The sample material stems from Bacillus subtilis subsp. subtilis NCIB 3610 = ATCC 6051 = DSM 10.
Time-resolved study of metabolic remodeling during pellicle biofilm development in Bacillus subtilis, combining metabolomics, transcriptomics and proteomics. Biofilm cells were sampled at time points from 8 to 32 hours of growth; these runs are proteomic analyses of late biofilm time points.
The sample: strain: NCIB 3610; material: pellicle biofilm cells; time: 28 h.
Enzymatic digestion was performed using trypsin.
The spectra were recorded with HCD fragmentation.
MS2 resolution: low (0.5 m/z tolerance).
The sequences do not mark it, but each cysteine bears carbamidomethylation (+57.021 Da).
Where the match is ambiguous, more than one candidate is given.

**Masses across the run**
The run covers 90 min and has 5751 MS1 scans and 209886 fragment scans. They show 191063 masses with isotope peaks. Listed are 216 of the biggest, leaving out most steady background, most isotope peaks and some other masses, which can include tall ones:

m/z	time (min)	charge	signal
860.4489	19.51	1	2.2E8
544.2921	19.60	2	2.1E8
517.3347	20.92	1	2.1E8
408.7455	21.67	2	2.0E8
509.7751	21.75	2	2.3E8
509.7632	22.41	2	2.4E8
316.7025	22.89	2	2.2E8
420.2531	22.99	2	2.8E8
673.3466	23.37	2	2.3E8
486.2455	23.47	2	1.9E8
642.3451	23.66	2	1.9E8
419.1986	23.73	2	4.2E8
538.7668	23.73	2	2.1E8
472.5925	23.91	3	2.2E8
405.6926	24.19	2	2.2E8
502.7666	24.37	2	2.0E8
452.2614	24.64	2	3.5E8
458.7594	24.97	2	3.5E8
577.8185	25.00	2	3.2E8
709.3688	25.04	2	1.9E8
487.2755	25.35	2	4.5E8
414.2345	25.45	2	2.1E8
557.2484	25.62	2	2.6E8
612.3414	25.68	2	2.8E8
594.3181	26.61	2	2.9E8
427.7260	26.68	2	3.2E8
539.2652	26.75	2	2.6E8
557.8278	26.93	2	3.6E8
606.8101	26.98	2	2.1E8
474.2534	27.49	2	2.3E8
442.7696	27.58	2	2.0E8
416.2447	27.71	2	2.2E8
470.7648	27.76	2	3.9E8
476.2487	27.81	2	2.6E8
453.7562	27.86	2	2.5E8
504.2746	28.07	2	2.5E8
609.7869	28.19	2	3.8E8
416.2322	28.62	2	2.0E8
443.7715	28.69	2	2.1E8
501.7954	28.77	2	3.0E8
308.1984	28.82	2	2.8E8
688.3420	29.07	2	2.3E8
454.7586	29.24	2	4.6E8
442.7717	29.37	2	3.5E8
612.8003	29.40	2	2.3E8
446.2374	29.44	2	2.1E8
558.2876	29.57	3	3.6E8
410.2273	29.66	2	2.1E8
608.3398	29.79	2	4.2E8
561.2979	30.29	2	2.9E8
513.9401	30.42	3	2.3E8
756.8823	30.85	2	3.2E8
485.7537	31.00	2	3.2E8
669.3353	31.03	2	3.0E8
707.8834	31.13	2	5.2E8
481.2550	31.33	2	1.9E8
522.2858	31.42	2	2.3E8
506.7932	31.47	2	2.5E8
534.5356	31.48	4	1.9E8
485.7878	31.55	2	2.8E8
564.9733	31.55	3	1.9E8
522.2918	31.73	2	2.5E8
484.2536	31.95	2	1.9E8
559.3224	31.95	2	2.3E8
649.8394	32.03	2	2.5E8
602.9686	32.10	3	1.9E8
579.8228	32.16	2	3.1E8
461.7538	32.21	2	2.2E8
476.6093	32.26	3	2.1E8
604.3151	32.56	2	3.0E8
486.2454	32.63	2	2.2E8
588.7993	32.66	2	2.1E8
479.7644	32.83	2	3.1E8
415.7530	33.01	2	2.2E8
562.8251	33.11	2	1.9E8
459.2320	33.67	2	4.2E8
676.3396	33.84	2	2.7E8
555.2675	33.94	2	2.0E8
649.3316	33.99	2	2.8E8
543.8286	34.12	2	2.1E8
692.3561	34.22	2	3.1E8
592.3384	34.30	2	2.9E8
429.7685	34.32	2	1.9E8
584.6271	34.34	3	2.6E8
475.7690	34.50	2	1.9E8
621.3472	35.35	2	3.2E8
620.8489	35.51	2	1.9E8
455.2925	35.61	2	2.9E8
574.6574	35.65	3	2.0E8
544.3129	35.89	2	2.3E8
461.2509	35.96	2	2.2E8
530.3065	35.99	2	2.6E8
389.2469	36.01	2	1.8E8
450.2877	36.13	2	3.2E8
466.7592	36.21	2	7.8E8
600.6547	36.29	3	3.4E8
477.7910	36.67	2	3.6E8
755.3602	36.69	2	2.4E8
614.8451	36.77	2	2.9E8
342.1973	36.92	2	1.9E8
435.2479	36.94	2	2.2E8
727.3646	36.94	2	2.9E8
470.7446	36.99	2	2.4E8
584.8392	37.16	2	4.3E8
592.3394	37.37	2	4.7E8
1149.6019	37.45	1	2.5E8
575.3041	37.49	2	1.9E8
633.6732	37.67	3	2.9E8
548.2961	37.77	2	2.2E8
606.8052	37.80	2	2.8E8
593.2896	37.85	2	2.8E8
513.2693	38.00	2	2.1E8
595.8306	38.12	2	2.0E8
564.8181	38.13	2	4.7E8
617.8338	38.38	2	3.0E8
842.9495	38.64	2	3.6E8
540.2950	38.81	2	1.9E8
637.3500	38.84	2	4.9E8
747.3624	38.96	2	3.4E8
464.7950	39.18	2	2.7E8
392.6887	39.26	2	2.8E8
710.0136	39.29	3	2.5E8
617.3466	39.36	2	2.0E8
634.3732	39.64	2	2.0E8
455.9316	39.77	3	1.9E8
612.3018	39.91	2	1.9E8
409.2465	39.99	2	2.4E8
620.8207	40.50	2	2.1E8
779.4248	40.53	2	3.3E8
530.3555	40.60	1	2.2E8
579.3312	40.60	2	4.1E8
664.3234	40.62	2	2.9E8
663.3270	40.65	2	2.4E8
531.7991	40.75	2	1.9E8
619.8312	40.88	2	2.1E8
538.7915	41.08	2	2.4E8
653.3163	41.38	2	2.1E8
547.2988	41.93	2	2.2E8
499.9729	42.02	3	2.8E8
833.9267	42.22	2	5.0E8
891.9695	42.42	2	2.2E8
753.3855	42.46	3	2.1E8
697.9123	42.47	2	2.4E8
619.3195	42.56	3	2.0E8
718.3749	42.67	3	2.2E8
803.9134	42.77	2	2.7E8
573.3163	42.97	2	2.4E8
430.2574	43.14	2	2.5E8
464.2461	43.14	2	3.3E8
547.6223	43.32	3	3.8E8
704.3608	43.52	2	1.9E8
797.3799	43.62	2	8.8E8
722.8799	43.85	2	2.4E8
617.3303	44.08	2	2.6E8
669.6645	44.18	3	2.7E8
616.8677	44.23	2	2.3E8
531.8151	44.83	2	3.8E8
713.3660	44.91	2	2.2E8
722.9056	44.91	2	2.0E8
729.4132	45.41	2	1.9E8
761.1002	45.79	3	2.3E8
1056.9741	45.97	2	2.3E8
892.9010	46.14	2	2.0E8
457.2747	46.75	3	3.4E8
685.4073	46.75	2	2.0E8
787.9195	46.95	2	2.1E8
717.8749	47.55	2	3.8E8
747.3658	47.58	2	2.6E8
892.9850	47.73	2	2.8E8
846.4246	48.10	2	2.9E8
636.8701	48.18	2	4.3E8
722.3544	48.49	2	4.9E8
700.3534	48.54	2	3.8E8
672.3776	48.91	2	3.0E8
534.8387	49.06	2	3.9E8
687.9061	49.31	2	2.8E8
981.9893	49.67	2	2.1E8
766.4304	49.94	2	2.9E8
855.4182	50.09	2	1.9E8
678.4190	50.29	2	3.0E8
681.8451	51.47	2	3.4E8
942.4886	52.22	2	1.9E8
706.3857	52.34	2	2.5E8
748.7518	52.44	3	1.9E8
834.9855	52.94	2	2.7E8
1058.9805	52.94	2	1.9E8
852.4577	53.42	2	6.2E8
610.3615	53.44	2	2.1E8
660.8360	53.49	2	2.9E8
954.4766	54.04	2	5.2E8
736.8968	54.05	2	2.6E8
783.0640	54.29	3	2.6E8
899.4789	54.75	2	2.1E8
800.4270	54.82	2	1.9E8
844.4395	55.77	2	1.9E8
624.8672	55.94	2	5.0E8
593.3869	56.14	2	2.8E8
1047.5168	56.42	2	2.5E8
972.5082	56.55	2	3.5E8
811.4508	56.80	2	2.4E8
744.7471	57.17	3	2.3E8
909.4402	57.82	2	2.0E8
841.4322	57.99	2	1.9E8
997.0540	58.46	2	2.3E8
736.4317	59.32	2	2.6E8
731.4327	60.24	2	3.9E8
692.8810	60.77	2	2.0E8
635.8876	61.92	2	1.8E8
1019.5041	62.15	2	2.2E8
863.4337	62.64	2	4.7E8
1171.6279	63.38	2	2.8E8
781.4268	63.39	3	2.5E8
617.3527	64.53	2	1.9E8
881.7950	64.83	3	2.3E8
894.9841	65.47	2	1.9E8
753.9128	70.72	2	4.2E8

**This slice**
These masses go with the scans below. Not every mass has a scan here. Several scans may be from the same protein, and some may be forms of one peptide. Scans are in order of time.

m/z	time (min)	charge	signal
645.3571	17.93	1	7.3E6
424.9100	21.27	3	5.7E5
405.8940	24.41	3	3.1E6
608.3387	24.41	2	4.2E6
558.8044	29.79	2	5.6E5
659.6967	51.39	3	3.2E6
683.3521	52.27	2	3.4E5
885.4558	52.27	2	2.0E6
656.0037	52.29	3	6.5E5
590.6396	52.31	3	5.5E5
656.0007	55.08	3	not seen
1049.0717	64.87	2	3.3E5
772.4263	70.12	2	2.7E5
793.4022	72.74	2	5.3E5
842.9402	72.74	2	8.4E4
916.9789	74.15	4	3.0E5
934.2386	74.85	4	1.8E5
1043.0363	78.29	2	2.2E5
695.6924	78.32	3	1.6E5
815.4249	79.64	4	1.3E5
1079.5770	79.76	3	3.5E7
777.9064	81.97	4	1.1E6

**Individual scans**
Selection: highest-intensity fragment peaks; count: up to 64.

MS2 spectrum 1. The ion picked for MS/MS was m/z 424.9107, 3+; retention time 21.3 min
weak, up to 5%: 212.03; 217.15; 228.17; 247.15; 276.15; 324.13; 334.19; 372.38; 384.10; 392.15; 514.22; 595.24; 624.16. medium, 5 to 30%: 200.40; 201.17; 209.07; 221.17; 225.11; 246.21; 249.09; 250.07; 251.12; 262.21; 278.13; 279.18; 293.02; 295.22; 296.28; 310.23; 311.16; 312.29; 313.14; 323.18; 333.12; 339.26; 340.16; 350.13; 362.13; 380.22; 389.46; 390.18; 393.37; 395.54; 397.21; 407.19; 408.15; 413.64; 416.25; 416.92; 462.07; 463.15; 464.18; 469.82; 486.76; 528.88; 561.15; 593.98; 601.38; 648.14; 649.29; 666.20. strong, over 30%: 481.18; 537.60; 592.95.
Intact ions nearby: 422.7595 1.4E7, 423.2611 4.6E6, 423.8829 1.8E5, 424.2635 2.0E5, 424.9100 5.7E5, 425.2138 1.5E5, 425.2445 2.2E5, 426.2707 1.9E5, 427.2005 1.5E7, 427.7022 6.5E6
Shortlist: {"AQLNK[Butyryl]SVESVK": "75%", "anything else": "25%"}
From: Malate dehydrogenase (mdh, P49814), if the peptide is right
Identified fragments:
- 246.21: y(2)
- 333.12: y(3)
- 397.21: b(7)-H2O++
- 462.07: y(4)
- 463.15: y(4) isotope
- 481.18: y(8)++
- 537.60: y(9)++
- 648.14: y(6)
- 649.29: y(6) isotope

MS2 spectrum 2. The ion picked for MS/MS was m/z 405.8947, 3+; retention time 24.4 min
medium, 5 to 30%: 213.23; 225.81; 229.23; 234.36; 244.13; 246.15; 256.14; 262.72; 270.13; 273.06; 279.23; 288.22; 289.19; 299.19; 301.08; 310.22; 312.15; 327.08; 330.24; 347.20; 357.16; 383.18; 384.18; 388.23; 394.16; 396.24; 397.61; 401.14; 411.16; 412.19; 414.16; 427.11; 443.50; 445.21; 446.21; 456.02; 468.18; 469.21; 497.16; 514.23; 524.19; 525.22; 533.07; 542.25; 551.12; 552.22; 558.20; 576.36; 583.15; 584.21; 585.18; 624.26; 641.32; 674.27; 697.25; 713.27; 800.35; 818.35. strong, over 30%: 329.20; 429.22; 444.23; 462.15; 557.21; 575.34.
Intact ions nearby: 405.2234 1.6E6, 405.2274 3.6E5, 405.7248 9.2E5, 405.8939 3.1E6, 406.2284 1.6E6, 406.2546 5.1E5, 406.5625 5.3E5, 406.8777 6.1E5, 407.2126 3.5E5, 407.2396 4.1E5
Shortlist: {"VIGQSGVLDTAR": "99%"}
From: Malate dehydrogenase (mdh, P49814)
Identified fragments:
- 246.15: y(2)
- 262.72: b(6)-H2O++
- 270.13: b(3)
- 347.20: y(3)
- 444.23: y(4)-H2O
- 462.15: y(4)
- 468.18: b(5)-NH3
- 542.25: b(6)
- 575.34: y(5)
- 576.36: y(5) isotope
- 641.32: b(7)
- 674.27: y(6)
- 818.35: y(8)

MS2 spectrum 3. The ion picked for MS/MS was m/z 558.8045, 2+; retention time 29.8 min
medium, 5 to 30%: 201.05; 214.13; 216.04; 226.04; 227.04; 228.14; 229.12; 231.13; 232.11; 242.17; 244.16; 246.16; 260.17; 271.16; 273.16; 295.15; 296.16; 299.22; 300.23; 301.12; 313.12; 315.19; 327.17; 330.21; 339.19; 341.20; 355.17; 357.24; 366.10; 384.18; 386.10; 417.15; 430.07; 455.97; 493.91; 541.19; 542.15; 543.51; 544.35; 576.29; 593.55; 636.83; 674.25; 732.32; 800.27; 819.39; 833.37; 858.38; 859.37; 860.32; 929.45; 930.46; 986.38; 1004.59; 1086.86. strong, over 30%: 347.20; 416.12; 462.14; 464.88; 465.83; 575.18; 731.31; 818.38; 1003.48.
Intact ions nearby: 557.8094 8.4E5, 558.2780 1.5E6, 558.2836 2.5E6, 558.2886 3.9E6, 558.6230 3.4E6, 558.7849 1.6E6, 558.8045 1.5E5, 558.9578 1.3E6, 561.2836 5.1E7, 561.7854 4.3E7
Against scan 2, the neutral mass is about 99.07 Da lighter. Shared peaks include that scan's y(2), y(3), y(4), y(5), y(6) and y(8). Moved by the same mass: scan 2's b(7) to 542.15 (b(6) here).
Shortlist: {"IGQSGVLDTAR": "99%"}
From: Malate dehydrogenase (mdh, P49814)
Identified fragments:
- 228.14: y(2)-H2O
- 246.16: y(2)
- 271.16: a(3)
- 299.22: b(3)
- 330.21: y(3)-NH3
- 347.20: y(3)
- 357.24: y(7)-H2O++
- 366.10: y(7)++
- 386.10: b(4)
- 462.14: y(4)
- 464.88: y(9)-H2O++
- 542.15: b(6)
- 575.18: y(5)
- 576.29: y(5) isotope
- 674.25: y(6)
- 731.31: y(7)
- 732.32: y(7) isotope
- 800.27: y(8)-H2O
- 818.38: y(8)
- 819.39: y(8) isotope
- 929.45: y(9)-NH3
- 986.38: y(10)-NH3
- 1003.48: y(10)
- 1004.59: y(10) isotope

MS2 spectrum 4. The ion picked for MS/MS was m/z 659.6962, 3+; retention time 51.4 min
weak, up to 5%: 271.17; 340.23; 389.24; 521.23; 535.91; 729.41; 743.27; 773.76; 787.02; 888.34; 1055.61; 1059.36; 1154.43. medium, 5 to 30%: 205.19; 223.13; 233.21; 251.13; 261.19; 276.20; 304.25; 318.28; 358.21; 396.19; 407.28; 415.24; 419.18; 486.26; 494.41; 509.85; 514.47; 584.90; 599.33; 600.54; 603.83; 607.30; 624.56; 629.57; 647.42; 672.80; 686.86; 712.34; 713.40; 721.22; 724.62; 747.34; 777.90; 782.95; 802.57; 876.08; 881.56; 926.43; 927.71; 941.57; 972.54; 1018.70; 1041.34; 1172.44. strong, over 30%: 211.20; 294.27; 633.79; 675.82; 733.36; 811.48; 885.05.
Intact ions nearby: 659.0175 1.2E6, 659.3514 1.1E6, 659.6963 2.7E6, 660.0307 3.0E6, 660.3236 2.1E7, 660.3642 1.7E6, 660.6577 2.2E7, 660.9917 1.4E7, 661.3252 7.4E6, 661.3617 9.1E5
Shortlist: no peptide assigned

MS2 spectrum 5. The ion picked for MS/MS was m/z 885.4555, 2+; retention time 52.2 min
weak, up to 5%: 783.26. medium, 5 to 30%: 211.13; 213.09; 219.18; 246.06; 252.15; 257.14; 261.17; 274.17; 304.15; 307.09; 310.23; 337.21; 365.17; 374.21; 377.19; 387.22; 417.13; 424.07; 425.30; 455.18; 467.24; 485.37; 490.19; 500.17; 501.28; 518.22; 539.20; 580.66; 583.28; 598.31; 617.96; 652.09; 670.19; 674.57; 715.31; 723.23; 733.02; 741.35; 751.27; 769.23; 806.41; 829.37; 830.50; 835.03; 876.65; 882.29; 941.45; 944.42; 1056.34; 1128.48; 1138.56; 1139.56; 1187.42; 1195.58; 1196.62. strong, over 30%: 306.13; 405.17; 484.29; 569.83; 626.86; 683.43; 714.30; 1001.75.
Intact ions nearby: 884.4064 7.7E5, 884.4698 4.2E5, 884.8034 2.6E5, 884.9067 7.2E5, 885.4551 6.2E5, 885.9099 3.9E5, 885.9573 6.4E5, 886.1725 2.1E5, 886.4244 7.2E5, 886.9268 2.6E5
Shortlist: {"TGFVLGGHGDDMVPLVR": "99%"}
From: Malate dehydrogenase (mdh, P49814)
Identified fragments:
- 257.14: y(2)-NH3
- 274.17: y(2)
- 306.13: b(3)
- 377.19: a(4)
- 387.22: y(3)
- 405.17: b(4)
- 467.24: y(4)-NH3
- 484.29: y(4)
- 485.37: y(4) isotope
- 490.19: a(5)
- 500.17: b(5)-H2O
- 518.22: b(5)
- 569.83: y(10)++
- 583.28: y(5)
- 598.31: y(11)++
- 626.86: y(12)++
- 683.43: y(13)++
- 714.30: y(6)
- 715.31: y(6) isotope
- 733.02: y(14)++
- 741.35: a(8)
- 751.27: b(8)-H2O
- 769.23: b(8)
- 806.41: y(15)++
- 829.37: y(7)
- 830.50: y(7) isotope
- 835.03: y(16)++
- 876.65: precursor-H2O++
- 941.45: b(10)
- 944.42: y(8)
- 1056.34: b(11)
- 1138.56: y(10)
- 1139.56: y(10) isotope
- 1187.42: b(12)
- 1195.58: y(11)
- 1196.62: y(11) isotope

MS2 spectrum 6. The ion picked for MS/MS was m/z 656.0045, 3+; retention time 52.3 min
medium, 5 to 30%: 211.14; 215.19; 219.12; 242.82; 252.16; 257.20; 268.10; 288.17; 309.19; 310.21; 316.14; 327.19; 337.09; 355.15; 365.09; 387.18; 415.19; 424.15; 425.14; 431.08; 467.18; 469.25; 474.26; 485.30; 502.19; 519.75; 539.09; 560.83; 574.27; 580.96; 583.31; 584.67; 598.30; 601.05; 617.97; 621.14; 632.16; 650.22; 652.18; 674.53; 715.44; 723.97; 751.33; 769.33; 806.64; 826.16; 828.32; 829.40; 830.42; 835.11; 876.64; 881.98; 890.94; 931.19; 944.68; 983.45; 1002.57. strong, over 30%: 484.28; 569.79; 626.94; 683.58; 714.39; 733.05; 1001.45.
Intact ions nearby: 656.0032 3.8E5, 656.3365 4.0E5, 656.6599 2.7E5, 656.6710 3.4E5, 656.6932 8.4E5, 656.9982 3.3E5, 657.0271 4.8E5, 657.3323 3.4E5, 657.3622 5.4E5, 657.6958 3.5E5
Compared with scan 5, the neutral mass is about 196.10 Da heavier. The two peak together, so the shorter may have broken off the longer in the ion source. Shared peaks include scan 5's y(5), y(7), y(10)++, y(11)++, y(13)++, y(14)++, y(15)++ and y(16)++. Shifted by that mass: that scan's b(3) to 502.19 (b(5) here).
Shortlist: {"DVT[Dehydrated]GFVLGGHGDDMVPLVR": "80%", "D[Dehydrated]VTGFVLGGHGDDMVPLVR": "5%", "anything else": "15%"}
Same sequence; the site is what is uncertain.
From: Malate dehydrogenase (mdh, P49814)
Identified fragments (first sequence):
- 215.19: b(2)
- 242.82: y(4)++
- 257.20: y(2)-NH3
- 337.09: b(4)-H2O
- 355.15: b(4)
- 387.18: y(3)
- 415.19: y(7)++ or b(9)++
- 474.26: b(10)-H2O++ or a(5)
- 484.28: y(4)
- 485.30: y(4) isotope
- 502.19: b(5)
- 569.79: y(10)++
- 583.31: y(5)
- 598.30: y(11)++
- 626.94: y(12)++ or b(13)++
- 650.22: precursor-H2O+++
- 683.58: y(13)++
- 714.39: y(6) or b(7)
- 723.97: y(14)-H2O++
- 733.05: y(14)++
- 806.64: y(15)++
- 828.32: b(9)
- 829.40: y(7)
- 830.42: y(7) isotope
- 835.11: y(16)++
- 876.64: y(17)++
- 983.45: y(9)-H2O
- 1001.45: y(9)
- 1002.57: y(9) isotope

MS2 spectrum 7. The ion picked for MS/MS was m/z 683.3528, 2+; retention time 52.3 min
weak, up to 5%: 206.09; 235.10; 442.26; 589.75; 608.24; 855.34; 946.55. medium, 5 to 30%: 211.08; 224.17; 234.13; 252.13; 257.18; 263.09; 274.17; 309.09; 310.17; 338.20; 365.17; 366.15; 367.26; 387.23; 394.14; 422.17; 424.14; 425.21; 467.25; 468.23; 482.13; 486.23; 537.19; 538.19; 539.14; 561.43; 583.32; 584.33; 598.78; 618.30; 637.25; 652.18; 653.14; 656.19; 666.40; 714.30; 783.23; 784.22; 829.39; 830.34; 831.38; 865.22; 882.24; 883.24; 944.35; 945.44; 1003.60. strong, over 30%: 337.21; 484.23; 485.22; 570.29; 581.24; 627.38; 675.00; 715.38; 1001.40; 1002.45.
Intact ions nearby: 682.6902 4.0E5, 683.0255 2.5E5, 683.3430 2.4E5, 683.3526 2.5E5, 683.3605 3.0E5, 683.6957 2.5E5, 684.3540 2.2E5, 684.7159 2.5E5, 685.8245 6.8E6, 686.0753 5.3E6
Against scan 5, this peptide measures about 404.21 Da lighter. The two peak together, so the shorter may have broken off the longer in the ion source. The peaks in common include scan 5's y(2), y(3), y(4), y(5), y(6), y(7), y(8) and y(10)++. Moved by the same mass: that scan's b(8) to 365.17 (b(4) here), b(10) to 537.19 (b(6) here), b(11) to 652.18 (b(7) here), b(12) to 783.23 (b(8) here).
Shortlist: {"LGGHGDDMVPLVR": "99%"}
From: Malate dehydrogenase (mdh, P49814)
Identified fragments:
- 211.08: b(3)-NH3
- 257.18: y(2)-NH3
- 274.17: y(2)
- 365.17: b(4)
- 387.23: y(3)
- 394.14: a(5)
- 422.17: b(5)
- 467.25: y(4)-NH3
- 484.23: y(4)
- 537.19: b(6)
- 570.29: y(10)++
- 583.32: y(5)
- 652.18: b(7)
- 714.30: y(6)
- 783.23: b(8)
- 829.39: y(7)
- 882.24: b(9)
- 944.35: y(8)
- 1001.40: y(9)

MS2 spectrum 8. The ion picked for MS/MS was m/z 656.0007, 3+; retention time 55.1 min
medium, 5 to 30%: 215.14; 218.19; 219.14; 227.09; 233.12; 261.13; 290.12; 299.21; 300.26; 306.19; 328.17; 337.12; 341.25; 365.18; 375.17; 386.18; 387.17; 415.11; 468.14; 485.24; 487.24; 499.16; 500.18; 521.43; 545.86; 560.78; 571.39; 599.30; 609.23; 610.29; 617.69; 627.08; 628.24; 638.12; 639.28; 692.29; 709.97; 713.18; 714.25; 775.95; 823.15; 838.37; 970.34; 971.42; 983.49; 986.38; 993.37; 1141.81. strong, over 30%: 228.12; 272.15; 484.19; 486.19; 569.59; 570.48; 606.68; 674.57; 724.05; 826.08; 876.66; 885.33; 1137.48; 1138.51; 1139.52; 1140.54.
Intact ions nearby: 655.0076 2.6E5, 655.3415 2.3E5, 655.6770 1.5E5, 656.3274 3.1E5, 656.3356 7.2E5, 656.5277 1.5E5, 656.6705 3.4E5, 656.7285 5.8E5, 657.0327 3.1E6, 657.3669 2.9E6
Relative to scan 5, this peptide measures about 196.08 Da heavier. Shared peaks include that scan's y(3) and y(4). Shifted by that mass: scan 5's b(10) to 1137.48 (b(12) here).
Shortlist: {"DVTGFVLGGHGD[Dehydrated]DMVPLVR": "65%", "DVTGFVLGGHGDD[Dehydrated]MVPLVR": "20%", "anything else": "15%"}
Same sequence; the site is what is uncertain.
From: Malate dehydrogenase (mdh, P49814)
Identified fragments (first sequence):
- 215.14: b(2)
- 387.17: y(3)
- 484.19: y(4)
- 485.24: y(4) isotope
- 560.78: y(10)++
- 569.59: b(12)++
- 627.08: b(13)++
- 674.57: y(13)++
- 692.29: b(14)++
- 714.25: y(6) or b(7)-H2O
- 724.05: y(14)++
- 826.08: y(16)++
- 876.66: y(17)++
- 983.49: y(9) or b(10)
- 1137.48: b(12)

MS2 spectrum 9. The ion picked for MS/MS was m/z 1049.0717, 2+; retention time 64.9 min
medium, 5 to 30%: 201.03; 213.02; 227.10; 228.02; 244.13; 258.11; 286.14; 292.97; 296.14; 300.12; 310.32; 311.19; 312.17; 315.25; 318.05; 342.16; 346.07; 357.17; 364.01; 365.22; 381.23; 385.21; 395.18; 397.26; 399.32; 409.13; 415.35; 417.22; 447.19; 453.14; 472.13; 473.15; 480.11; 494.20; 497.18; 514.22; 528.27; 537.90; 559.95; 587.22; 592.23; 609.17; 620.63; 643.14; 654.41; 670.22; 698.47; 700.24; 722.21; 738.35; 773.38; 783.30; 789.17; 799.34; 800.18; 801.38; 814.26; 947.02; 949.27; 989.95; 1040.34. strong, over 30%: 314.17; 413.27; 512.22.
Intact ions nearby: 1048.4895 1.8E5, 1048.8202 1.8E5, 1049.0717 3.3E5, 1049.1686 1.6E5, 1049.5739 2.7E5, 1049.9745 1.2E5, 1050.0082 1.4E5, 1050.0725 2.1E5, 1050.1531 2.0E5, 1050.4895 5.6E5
Shortlist: {"SIIVVLTNPVDAMTYAVYK": "75%", "anything else": "25%"}
From: Malate dehydrogenase (mdh, P49814), if the peptide is right
Identified fragments:
- 201.03: b(2)
- 286.14: a(3)
- 296.14: b(3)-H2O
- 314.17: b(3)
- 385.21: a(4)
- 395.18: b(4)-H2O
- 409.13: y(3)
- 413.27: b(4)
- 480.11: y(4)
- 494.20: b(5)-H2O
- 512.22: b(5)
- 643.14: y(5)
- 698.47: a(7)

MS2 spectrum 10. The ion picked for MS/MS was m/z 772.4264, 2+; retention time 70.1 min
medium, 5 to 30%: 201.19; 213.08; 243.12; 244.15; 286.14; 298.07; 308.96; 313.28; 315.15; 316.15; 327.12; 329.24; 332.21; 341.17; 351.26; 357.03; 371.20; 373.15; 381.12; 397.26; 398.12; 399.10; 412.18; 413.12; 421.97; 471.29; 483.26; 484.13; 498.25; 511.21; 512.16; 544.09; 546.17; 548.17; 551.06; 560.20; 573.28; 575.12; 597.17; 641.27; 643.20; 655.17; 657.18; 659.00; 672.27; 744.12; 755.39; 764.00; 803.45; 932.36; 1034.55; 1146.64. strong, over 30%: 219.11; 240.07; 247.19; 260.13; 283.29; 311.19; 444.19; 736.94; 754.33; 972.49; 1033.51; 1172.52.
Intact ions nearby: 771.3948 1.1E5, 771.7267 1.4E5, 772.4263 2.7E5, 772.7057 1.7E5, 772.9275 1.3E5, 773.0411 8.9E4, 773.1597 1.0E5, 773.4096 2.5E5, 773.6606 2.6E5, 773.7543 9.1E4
Shortlist: {"APAASLTEMVEAILK": "99%"}
From: Malate dehydrogenase (mdh, P49814)
Identified fragments:
- 240.07: b(3)
- 243.12: y(2)-NH3
- 260.13: y(2)
- 311.19: b(4)
- 373.15: y(3)
- 398.12: b(5)
- 444.19: y(4)
- 483.26: a(6)
- 511.21: b(6)
- 573.28: y(5)
- 672.27: y(6)
- 736.94: y(14)++
- 803.45: y(7)
- 932.36: y(8)
- 1033.51: y(9)
- 1034.55: y(9) isotope
- 1146.64: y(10)

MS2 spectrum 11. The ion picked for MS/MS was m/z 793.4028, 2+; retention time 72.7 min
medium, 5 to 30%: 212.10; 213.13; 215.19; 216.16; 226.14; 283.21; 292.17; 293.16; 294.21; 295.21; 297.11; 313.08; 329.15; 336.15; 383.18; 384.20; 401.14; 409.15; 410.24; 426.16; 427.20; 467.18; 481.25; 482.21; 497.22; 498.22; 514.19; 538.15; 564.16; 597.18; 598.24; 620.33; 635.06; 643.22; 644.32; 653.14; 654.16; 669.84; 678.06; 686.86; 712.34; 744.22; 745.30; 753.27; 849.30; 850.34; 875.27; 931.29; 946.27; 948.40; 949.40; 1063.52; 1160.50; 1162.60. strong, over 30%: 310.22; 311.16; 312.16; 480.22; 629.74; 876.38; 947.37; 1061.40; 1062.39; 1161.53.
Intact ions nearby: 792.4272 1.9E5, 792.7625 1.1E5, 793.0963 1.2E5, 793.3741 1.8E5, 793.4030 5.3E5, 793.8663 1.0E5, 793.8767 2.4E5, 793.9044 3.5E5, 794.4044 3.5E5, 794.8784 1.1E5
Shortlist: {"LTNPVDAMTYAVYK": "99%"}
From: Malate dehydrogenase (mdh, P49814)
Identified fragments:
- 215.19: b(2)
- 292.17: y(2)-H2O
- 310.22: y(2)
- 311.16: b(3)-H2O
- 329.15: b(3)
- 409.15: y(3) or b(4)-NH3
- 426.16: b(4)
- 427.20: b(4) isotope
- 480.22: y(4)
- 497.22: a(5)
- 620.33: y(11)-H2O++
- 629.74: y(11)++
- 643.22: y(5)
- 744.22: y(6)
- 875.27: y(7)
- 946.27: y(8)
- 1061.40: y(9)
- 1160.50: y(10)

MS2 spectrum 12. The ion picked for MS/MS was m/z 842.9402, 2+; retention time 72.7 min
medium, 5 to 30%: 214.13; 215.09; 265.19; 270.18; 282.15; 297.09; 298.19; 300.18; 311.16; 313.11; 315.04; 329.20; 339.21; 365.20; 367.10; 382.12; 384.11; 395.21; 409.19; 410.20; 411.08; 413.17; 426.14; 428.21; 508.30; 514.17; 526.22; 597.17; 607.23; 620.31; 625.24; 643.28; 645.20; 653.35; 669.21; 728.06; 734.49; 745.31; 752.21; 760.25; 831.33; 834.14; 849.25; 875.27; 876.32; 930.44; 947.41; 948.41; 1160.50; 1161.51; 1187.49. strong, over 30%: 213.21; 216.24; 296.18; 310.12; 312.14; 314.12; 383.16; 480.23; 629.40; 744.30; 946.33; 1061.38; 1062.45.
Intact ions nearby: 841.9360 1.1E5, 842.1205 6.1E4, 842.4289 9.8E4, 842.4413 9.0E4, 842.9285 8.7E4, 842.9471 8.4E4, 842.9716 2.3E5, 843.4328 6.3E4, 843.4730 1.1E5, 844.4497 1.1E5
Relative to scan 11, this peptide measures about 99.07 Da heavier. The peaks in common include that scan's y(4), y(5), y(6), y(7), y(8), y(9), y(10) and y(11)++. Moved by the same mass: scan 11's b(2) to 314.12 (b(3) here), b(3) to 428.21 (b(4) here).
Shortlist: {"VLTNPVDAMTYAVYK": "99%"}
From: Malate dehydrogenase (mdh, P49814)
Identified fragments:
- 213.21: b(2)
- 296.18: b(3)-H2O
- 310.12: y(2)
- 314.12: b(3)
- 409.19: y(3)
- 410.20: b(4)-H2O
- 428.21: b(4)
- 480.23: y(4)
- 508.30: b(5)-NH3
- 607.23: b(6)-NH3
- 625.24: y(5)-H2O
- 629.40: y(11)++
- 643.28: y(5)
- 744.30: y(6)
- 745.31: y(6) isotope
- 834.14: precursor-H2O++
- 875.27: y(7)
- 876.32: y(7) isotope
- 946.33: y(8)
- 947.41: y(8) isotope
- 1061.38: y(9)
- 1062.45: y(9) isotope
- 1160.50: y(10)
- 1161.51: y(10) isotope
- 1187.49: b(11)-H2O

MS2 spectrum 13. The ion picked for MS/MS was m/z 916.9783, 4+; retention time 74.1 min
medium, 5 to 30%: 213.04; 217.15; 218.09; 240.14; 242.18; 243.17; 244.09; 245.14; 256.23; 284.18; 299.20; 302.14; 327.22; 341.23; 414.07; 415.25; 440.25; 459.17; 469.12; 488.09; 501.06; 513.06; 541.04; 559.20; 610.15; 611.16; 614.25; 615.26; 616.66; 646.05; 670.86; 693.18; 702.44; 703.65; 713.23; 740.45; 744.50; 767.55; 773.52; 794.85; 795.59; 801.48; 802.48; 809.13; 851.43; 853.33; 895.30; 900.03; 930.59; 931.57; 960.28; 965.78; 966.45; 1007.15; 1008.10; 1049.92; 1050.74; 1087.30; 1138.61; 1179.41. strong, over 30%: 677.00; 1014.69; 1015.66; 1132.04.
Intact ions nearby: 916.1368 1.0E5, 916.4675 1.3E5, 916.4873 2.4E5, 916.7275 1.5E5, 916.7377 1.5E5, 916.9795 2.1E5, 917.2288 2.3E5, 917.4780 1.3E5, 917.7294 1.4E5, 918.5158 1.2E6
Shortlist: {"GGGEIVNLLGNGSAYYAPAASLTEMVEAILKDQRR isolated at M+1": "90%", "GGGEIVNLLGN[Deamidated]GSAYYAPAASLTEMVEAILKDQRR": "10%"}
Deamidation and a 13C precursor both add about 1 Da.
From: Malate dehydrogenase (mdh, P49814)
Identified fragments (first sequence):
- 414.07: b(5)
- 459.17: y(3)
- 677.00: y(18)+++
- 702.44: y(5)
- 740.45: b(8)
- 809.13: y(21)+++
- 895.30: y(15)++
- 930.59: y(16)++
- 966.45: y(17)++
- 1014.69: y(18)++
- 1049.92: y(19)++
- 1132.04: y(20)++

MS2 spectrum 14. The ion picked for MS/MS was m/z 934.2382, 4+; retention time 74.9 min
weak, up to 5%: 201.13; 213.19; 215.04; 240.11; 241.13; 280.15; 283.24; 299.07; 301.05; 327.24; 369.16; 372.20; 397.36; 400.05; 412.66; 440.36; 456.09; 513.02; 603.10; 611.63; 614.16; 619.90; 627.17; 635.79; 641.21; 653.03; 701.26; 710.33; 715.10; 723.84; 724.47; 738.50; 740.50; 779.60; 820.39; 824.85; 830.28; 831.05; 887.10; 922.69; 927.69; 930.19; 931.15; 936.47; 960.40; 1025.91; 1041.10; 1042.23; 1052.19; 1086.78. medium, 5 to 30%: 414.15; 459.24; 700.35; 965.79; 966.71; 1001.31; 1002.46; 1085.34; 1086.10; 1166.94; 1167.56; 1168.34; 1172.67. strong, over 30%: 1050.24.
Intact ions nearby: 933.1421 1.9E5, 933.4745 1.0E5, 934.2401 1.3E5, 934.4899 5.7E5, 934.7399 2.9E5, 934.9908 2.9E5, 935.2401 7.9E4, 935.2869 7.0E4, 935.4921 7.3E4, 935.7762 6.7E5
Shortlist: {"GGGEIVNLLGNGSAYYAPAASLTEMVEAILK[Butyryl]DQRR": "75%", "anything else": "25%"}
From: Malate dehydrogenase (mdh, P49814), if the peptide is right
Identified fragments:
- 301.05: b(4)
- 414.15: b(5)
- 459.24: y(3)
- 627.17: b(7)
- 700.35: y(18)+++
- 740.50: b(8)
- 965.79: y(16)++
- 1001.31: y(17)++
- 1085.34: y(19)++
- 1166.94: y(20)++

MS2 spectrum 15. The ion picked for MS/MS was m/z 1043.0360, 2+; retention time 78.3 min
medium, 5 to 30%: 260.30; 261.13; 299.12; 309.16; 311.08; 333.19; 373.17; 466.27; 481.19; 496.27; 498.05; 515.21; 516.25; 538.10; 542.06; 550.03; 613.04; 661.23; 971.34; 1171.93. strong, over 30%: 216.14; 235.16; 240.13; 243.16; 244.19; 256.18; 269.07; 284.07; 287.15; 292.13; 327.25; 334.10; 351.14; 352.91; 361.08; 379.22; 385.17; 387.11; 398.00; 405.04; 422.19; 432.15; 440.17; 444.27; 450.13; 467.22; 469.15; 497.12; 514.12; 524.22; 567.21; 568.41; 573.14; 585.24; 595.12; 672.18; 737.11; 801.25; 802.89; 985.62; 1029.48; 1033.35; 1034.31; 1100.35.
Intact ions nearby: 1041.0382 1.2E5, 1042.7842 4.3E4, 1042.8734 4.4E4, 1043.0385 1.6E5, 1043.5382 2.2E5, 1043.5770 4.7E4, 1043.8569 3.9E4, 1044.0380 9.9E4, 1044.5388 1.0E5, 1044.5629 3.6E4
Against scan 10, this peptide measures about 541.22 Da heavier. Recurring here: that scan's y(2), y(3), y(4), y(5), y(6), y(9) and y(14)++.
Shortlist: {"GSAYYAPAASLTEMVEAILK": "99%"}
From: Malate dehydrogenase (mdh, P49814)
Identified fragments:
- 216.14: b(3)
- 260.30: y(2)
- 361.08: b(4)-H2O
- 373.17: y(3)
- 379.22: b(4)
- 444.27: y(4)
- 524.22: b(5)-H2O
- 542.06: b(5)
- 573.14: y(5)
- 595.12: b(6)-H2O
- 613.04: b(6)
- 672.18: y(6)
- 737.11: y(14)++
- 971.34: y(18)++
- 1033.35: y(9)
- 1034.31: precursor-H2O++

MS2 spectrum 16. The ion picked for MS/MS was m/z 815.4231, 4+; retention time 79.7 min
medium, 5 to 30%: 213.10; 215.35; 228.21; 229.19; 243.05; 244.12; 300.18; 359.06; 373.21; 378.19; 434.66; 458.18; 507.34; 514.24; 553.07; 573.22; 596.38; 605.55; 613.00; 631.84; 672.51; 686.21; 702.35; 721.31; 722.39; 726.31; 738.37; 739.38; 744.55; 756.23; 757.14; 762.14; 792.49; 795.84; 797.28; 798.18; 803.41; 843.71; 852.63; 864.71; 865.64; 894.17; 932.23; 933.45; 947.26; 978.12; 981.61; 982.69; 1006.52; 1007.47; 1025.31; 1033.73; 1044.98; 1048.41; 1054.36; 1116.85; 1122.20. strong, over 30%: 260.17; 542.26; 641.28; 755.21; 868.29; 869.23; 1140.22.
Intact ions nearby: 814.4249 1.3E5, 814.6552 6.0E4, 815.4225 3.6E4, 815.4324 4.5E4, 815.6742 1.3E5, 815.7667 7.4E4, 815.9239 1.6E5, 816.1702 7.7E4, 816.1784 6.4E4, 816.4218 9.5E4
Shortlist: no reliable match

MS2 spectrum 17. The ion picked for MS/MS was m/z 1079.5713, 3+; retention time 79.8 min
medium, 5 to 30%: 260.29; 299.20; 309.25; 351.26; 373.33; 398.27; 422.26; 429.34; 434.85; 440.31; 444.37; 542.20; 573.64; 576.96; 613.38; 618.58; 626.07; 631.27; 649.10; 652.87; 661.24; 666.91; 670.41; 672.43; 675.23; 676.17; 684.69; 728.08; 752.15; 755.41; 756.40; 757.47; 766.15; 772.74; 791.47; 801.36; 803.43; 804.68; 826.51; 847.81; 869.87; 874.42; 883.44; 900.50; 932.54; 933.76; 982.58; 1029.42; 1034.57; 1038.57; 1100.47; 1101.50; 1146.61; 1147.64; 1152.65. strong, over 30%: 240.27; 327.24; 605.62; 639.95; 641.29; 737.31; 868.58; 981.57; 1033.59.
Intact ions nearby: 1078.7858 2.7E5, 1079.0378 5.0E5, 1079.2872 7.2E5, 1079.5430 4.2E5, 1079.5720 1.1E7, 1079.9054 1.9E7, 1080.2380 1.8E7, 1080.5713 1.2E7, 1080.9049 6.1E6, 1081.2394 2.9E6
Against scan 15, the neutral mass is about 1151.63 Da heavier. Shared peaks include scan 15's y(2), y(3), y(4), y(6) and y(9).
Shortlist: {"KGGGEIVNLLGNGSAYYAPAASLTEMVEAILK": "99%"}
From: Malate dehydrogenase (mdh, P49814)
Identified fragments:
- 260.29: y(2)
- 373.33: y(3)
- 429.34: b(5)
- 434.85: b(9)++
- 444.37: y(4)
- 542.20: b(6)
- 576.96: b(12)++
- 605.62: b(13)++
- 641.29: b(7)
- 649.10: b(14)++
- 672.43: y(6)
- 737.31: b(8)-H2O or y(14)++
- 755.41: b(8)
- 766.15: b(16)++
- 803.43: y(7)
- 847.81: b(17)++
- 868.58: b(9)
- 932.54: y(8)
- 981.57: b(10)
- 982.58: b(10) isotope
- 1033.59: y(9)
- 1034.57: y(9) isotope
- 1038.57: b(11)
- 1146.61: y(10)
- 1147.64: y(10) isotope
- 1152.65: b(12)

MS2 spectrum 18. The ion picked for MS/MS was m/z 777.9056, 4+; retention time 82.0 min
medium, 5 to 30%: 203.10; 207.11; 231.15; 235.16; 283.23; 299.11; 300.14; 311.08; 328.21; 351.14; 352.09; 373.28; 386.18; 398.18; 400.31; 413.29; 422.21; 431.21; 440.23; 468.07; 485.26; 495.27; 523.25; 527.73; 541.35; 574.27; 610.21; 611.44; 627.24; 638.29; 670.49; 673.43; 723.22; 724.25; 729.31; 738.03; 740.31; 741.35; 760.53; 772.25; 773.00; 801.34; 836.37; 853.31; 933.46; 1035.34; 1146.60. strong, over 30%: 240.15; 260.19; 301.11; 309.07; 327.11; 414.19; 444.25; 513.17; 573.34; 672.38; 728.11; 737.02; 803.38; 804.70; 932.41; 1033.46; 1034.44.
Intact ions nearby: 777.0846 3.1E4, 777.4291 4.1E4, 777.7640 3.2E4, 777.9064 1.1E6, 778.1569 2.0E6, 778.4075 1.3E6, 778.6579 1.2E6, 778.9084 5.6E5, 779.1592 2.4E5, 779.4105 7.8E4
Relative to scan 17, this peptide measures about 128.10 Da lighter. Recurring here: scan 17's y(2), y(3), y(4), y(6), y(7), y(8), y(9) and y(10). Moved by the same mass: that scan's b(5) to 301.11 (b(4) here), b(6) to 414.19 (b(5) here), b(7) to 513.17 (b(6) here), b(8) to 627.24 (b(7) here), b(9) to 740.31 (b(8) here).
Shortlist: {"GGGEIVNLLGNGSAYYAPAASLTEMVEAILK": "99%"}
From: Malate dehydrogenase (mdh, P49814)
Identified fragments:
- 260.19: y(2)
- 301.11: b(4)
- 373.28: y(3)
- 386.18: a(5)
- 414.19: b(5)
- 444.25: y(4)
- 485.26: a(6)
- 495.27: b(6)-H2O
- 513.17: b(6)
- 573.34: y(5)
- 574.27: y(5) isotope
- 610.21: b(7)-NH3
- 627.24: b(7)
- 672.38: y(6)
- 673.43: y(6) isotope
- 737.02: y(14)++
- 740.31: b(8)
- 741.35: b(8) isotope
- 772.25: y(15)++
- 803.38: y(7)
- 836.37: b(9)-NH3
- 932.41: y(8)
- 933.46: y(8) isotope
- 1033.46: y(9)
- 1034.44: y(9) isotope
- 1146.60: y(10)

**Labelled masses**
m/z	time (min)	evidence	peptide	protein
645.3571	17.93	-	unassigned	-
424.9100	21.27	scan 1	AQLNK[Butyryl]SVESVK (uncertain)	mdh, if the peptide is right
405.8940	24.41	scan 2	VIGQSGVLDTAR	mdh
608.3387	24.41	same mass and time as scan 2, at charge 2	VIGQSGVLDTAR	mdh
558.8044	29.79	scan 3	IGQSGVLDTAR	mdh
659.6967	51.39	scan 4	unassigned	-
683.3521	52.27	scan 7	LGGHGDDMVPLVR	mdh
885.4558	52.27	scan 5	TGFVLGGHGDDMVPLVR	mdh
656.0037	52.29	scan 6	DVT[Dehydrated]GFVLGGHGDDMVPLVR (site uncertain)	mdh
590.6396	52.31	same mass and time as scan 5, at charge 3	TGFVLGGHGDDMVPLVR	mdh
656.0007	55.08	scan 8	DVTGFVLGGHGD[Dehydrated]DMVPLVR (site uncertain)	mdh
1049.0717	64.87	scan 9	SIIVVLTNPVDAMTYAVYK (uncertain)	mdh, if the peptide is right
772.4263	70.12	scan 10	APAASLTEMVEAILK	mdh
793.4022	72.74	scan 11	LTNPVDAMTYAVYK	mdh
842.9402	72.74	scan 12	VLTNPVDAMTYAVYK	mdh
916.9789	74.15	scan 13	GGGEIVNLLGNGSAYYAPAASLTEMVEAILKDQRR isolated at M+1	mdh
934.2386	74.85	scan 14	GGGEIVNLLGNGSAYYAPAASLTEMVEAILK[Butyryl]DQRR (uncertain)	mdh, if the peptide is right
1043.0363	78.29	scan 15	GSAYYAPAASLTEMVEAILK	mdh
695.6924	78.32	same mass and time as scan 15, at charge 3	GSAYYAPAASLTEMVEAILK	mdh
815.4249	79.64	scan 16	unassigned	-
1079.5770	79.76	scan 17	KGGGEIVNLLGNGSAYYAPAASLTEMVEAILK	mdh
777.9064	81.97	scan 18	GGGEIVNLLGNGSAYYAPAASLTEMVEAILK	mdh

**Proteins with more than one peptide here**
- Scans 2, 3, 5, 6, 7, 8, 10, 11, 12, 13, 15, 17 and 18: 12 peptides of Malate dehydrogenase (mdh, P49814). These scans cover residues 122-136, 145-156, 171-189 and 216-251 of its 312 residues. Scans 1, 9 and 14 may belong here too.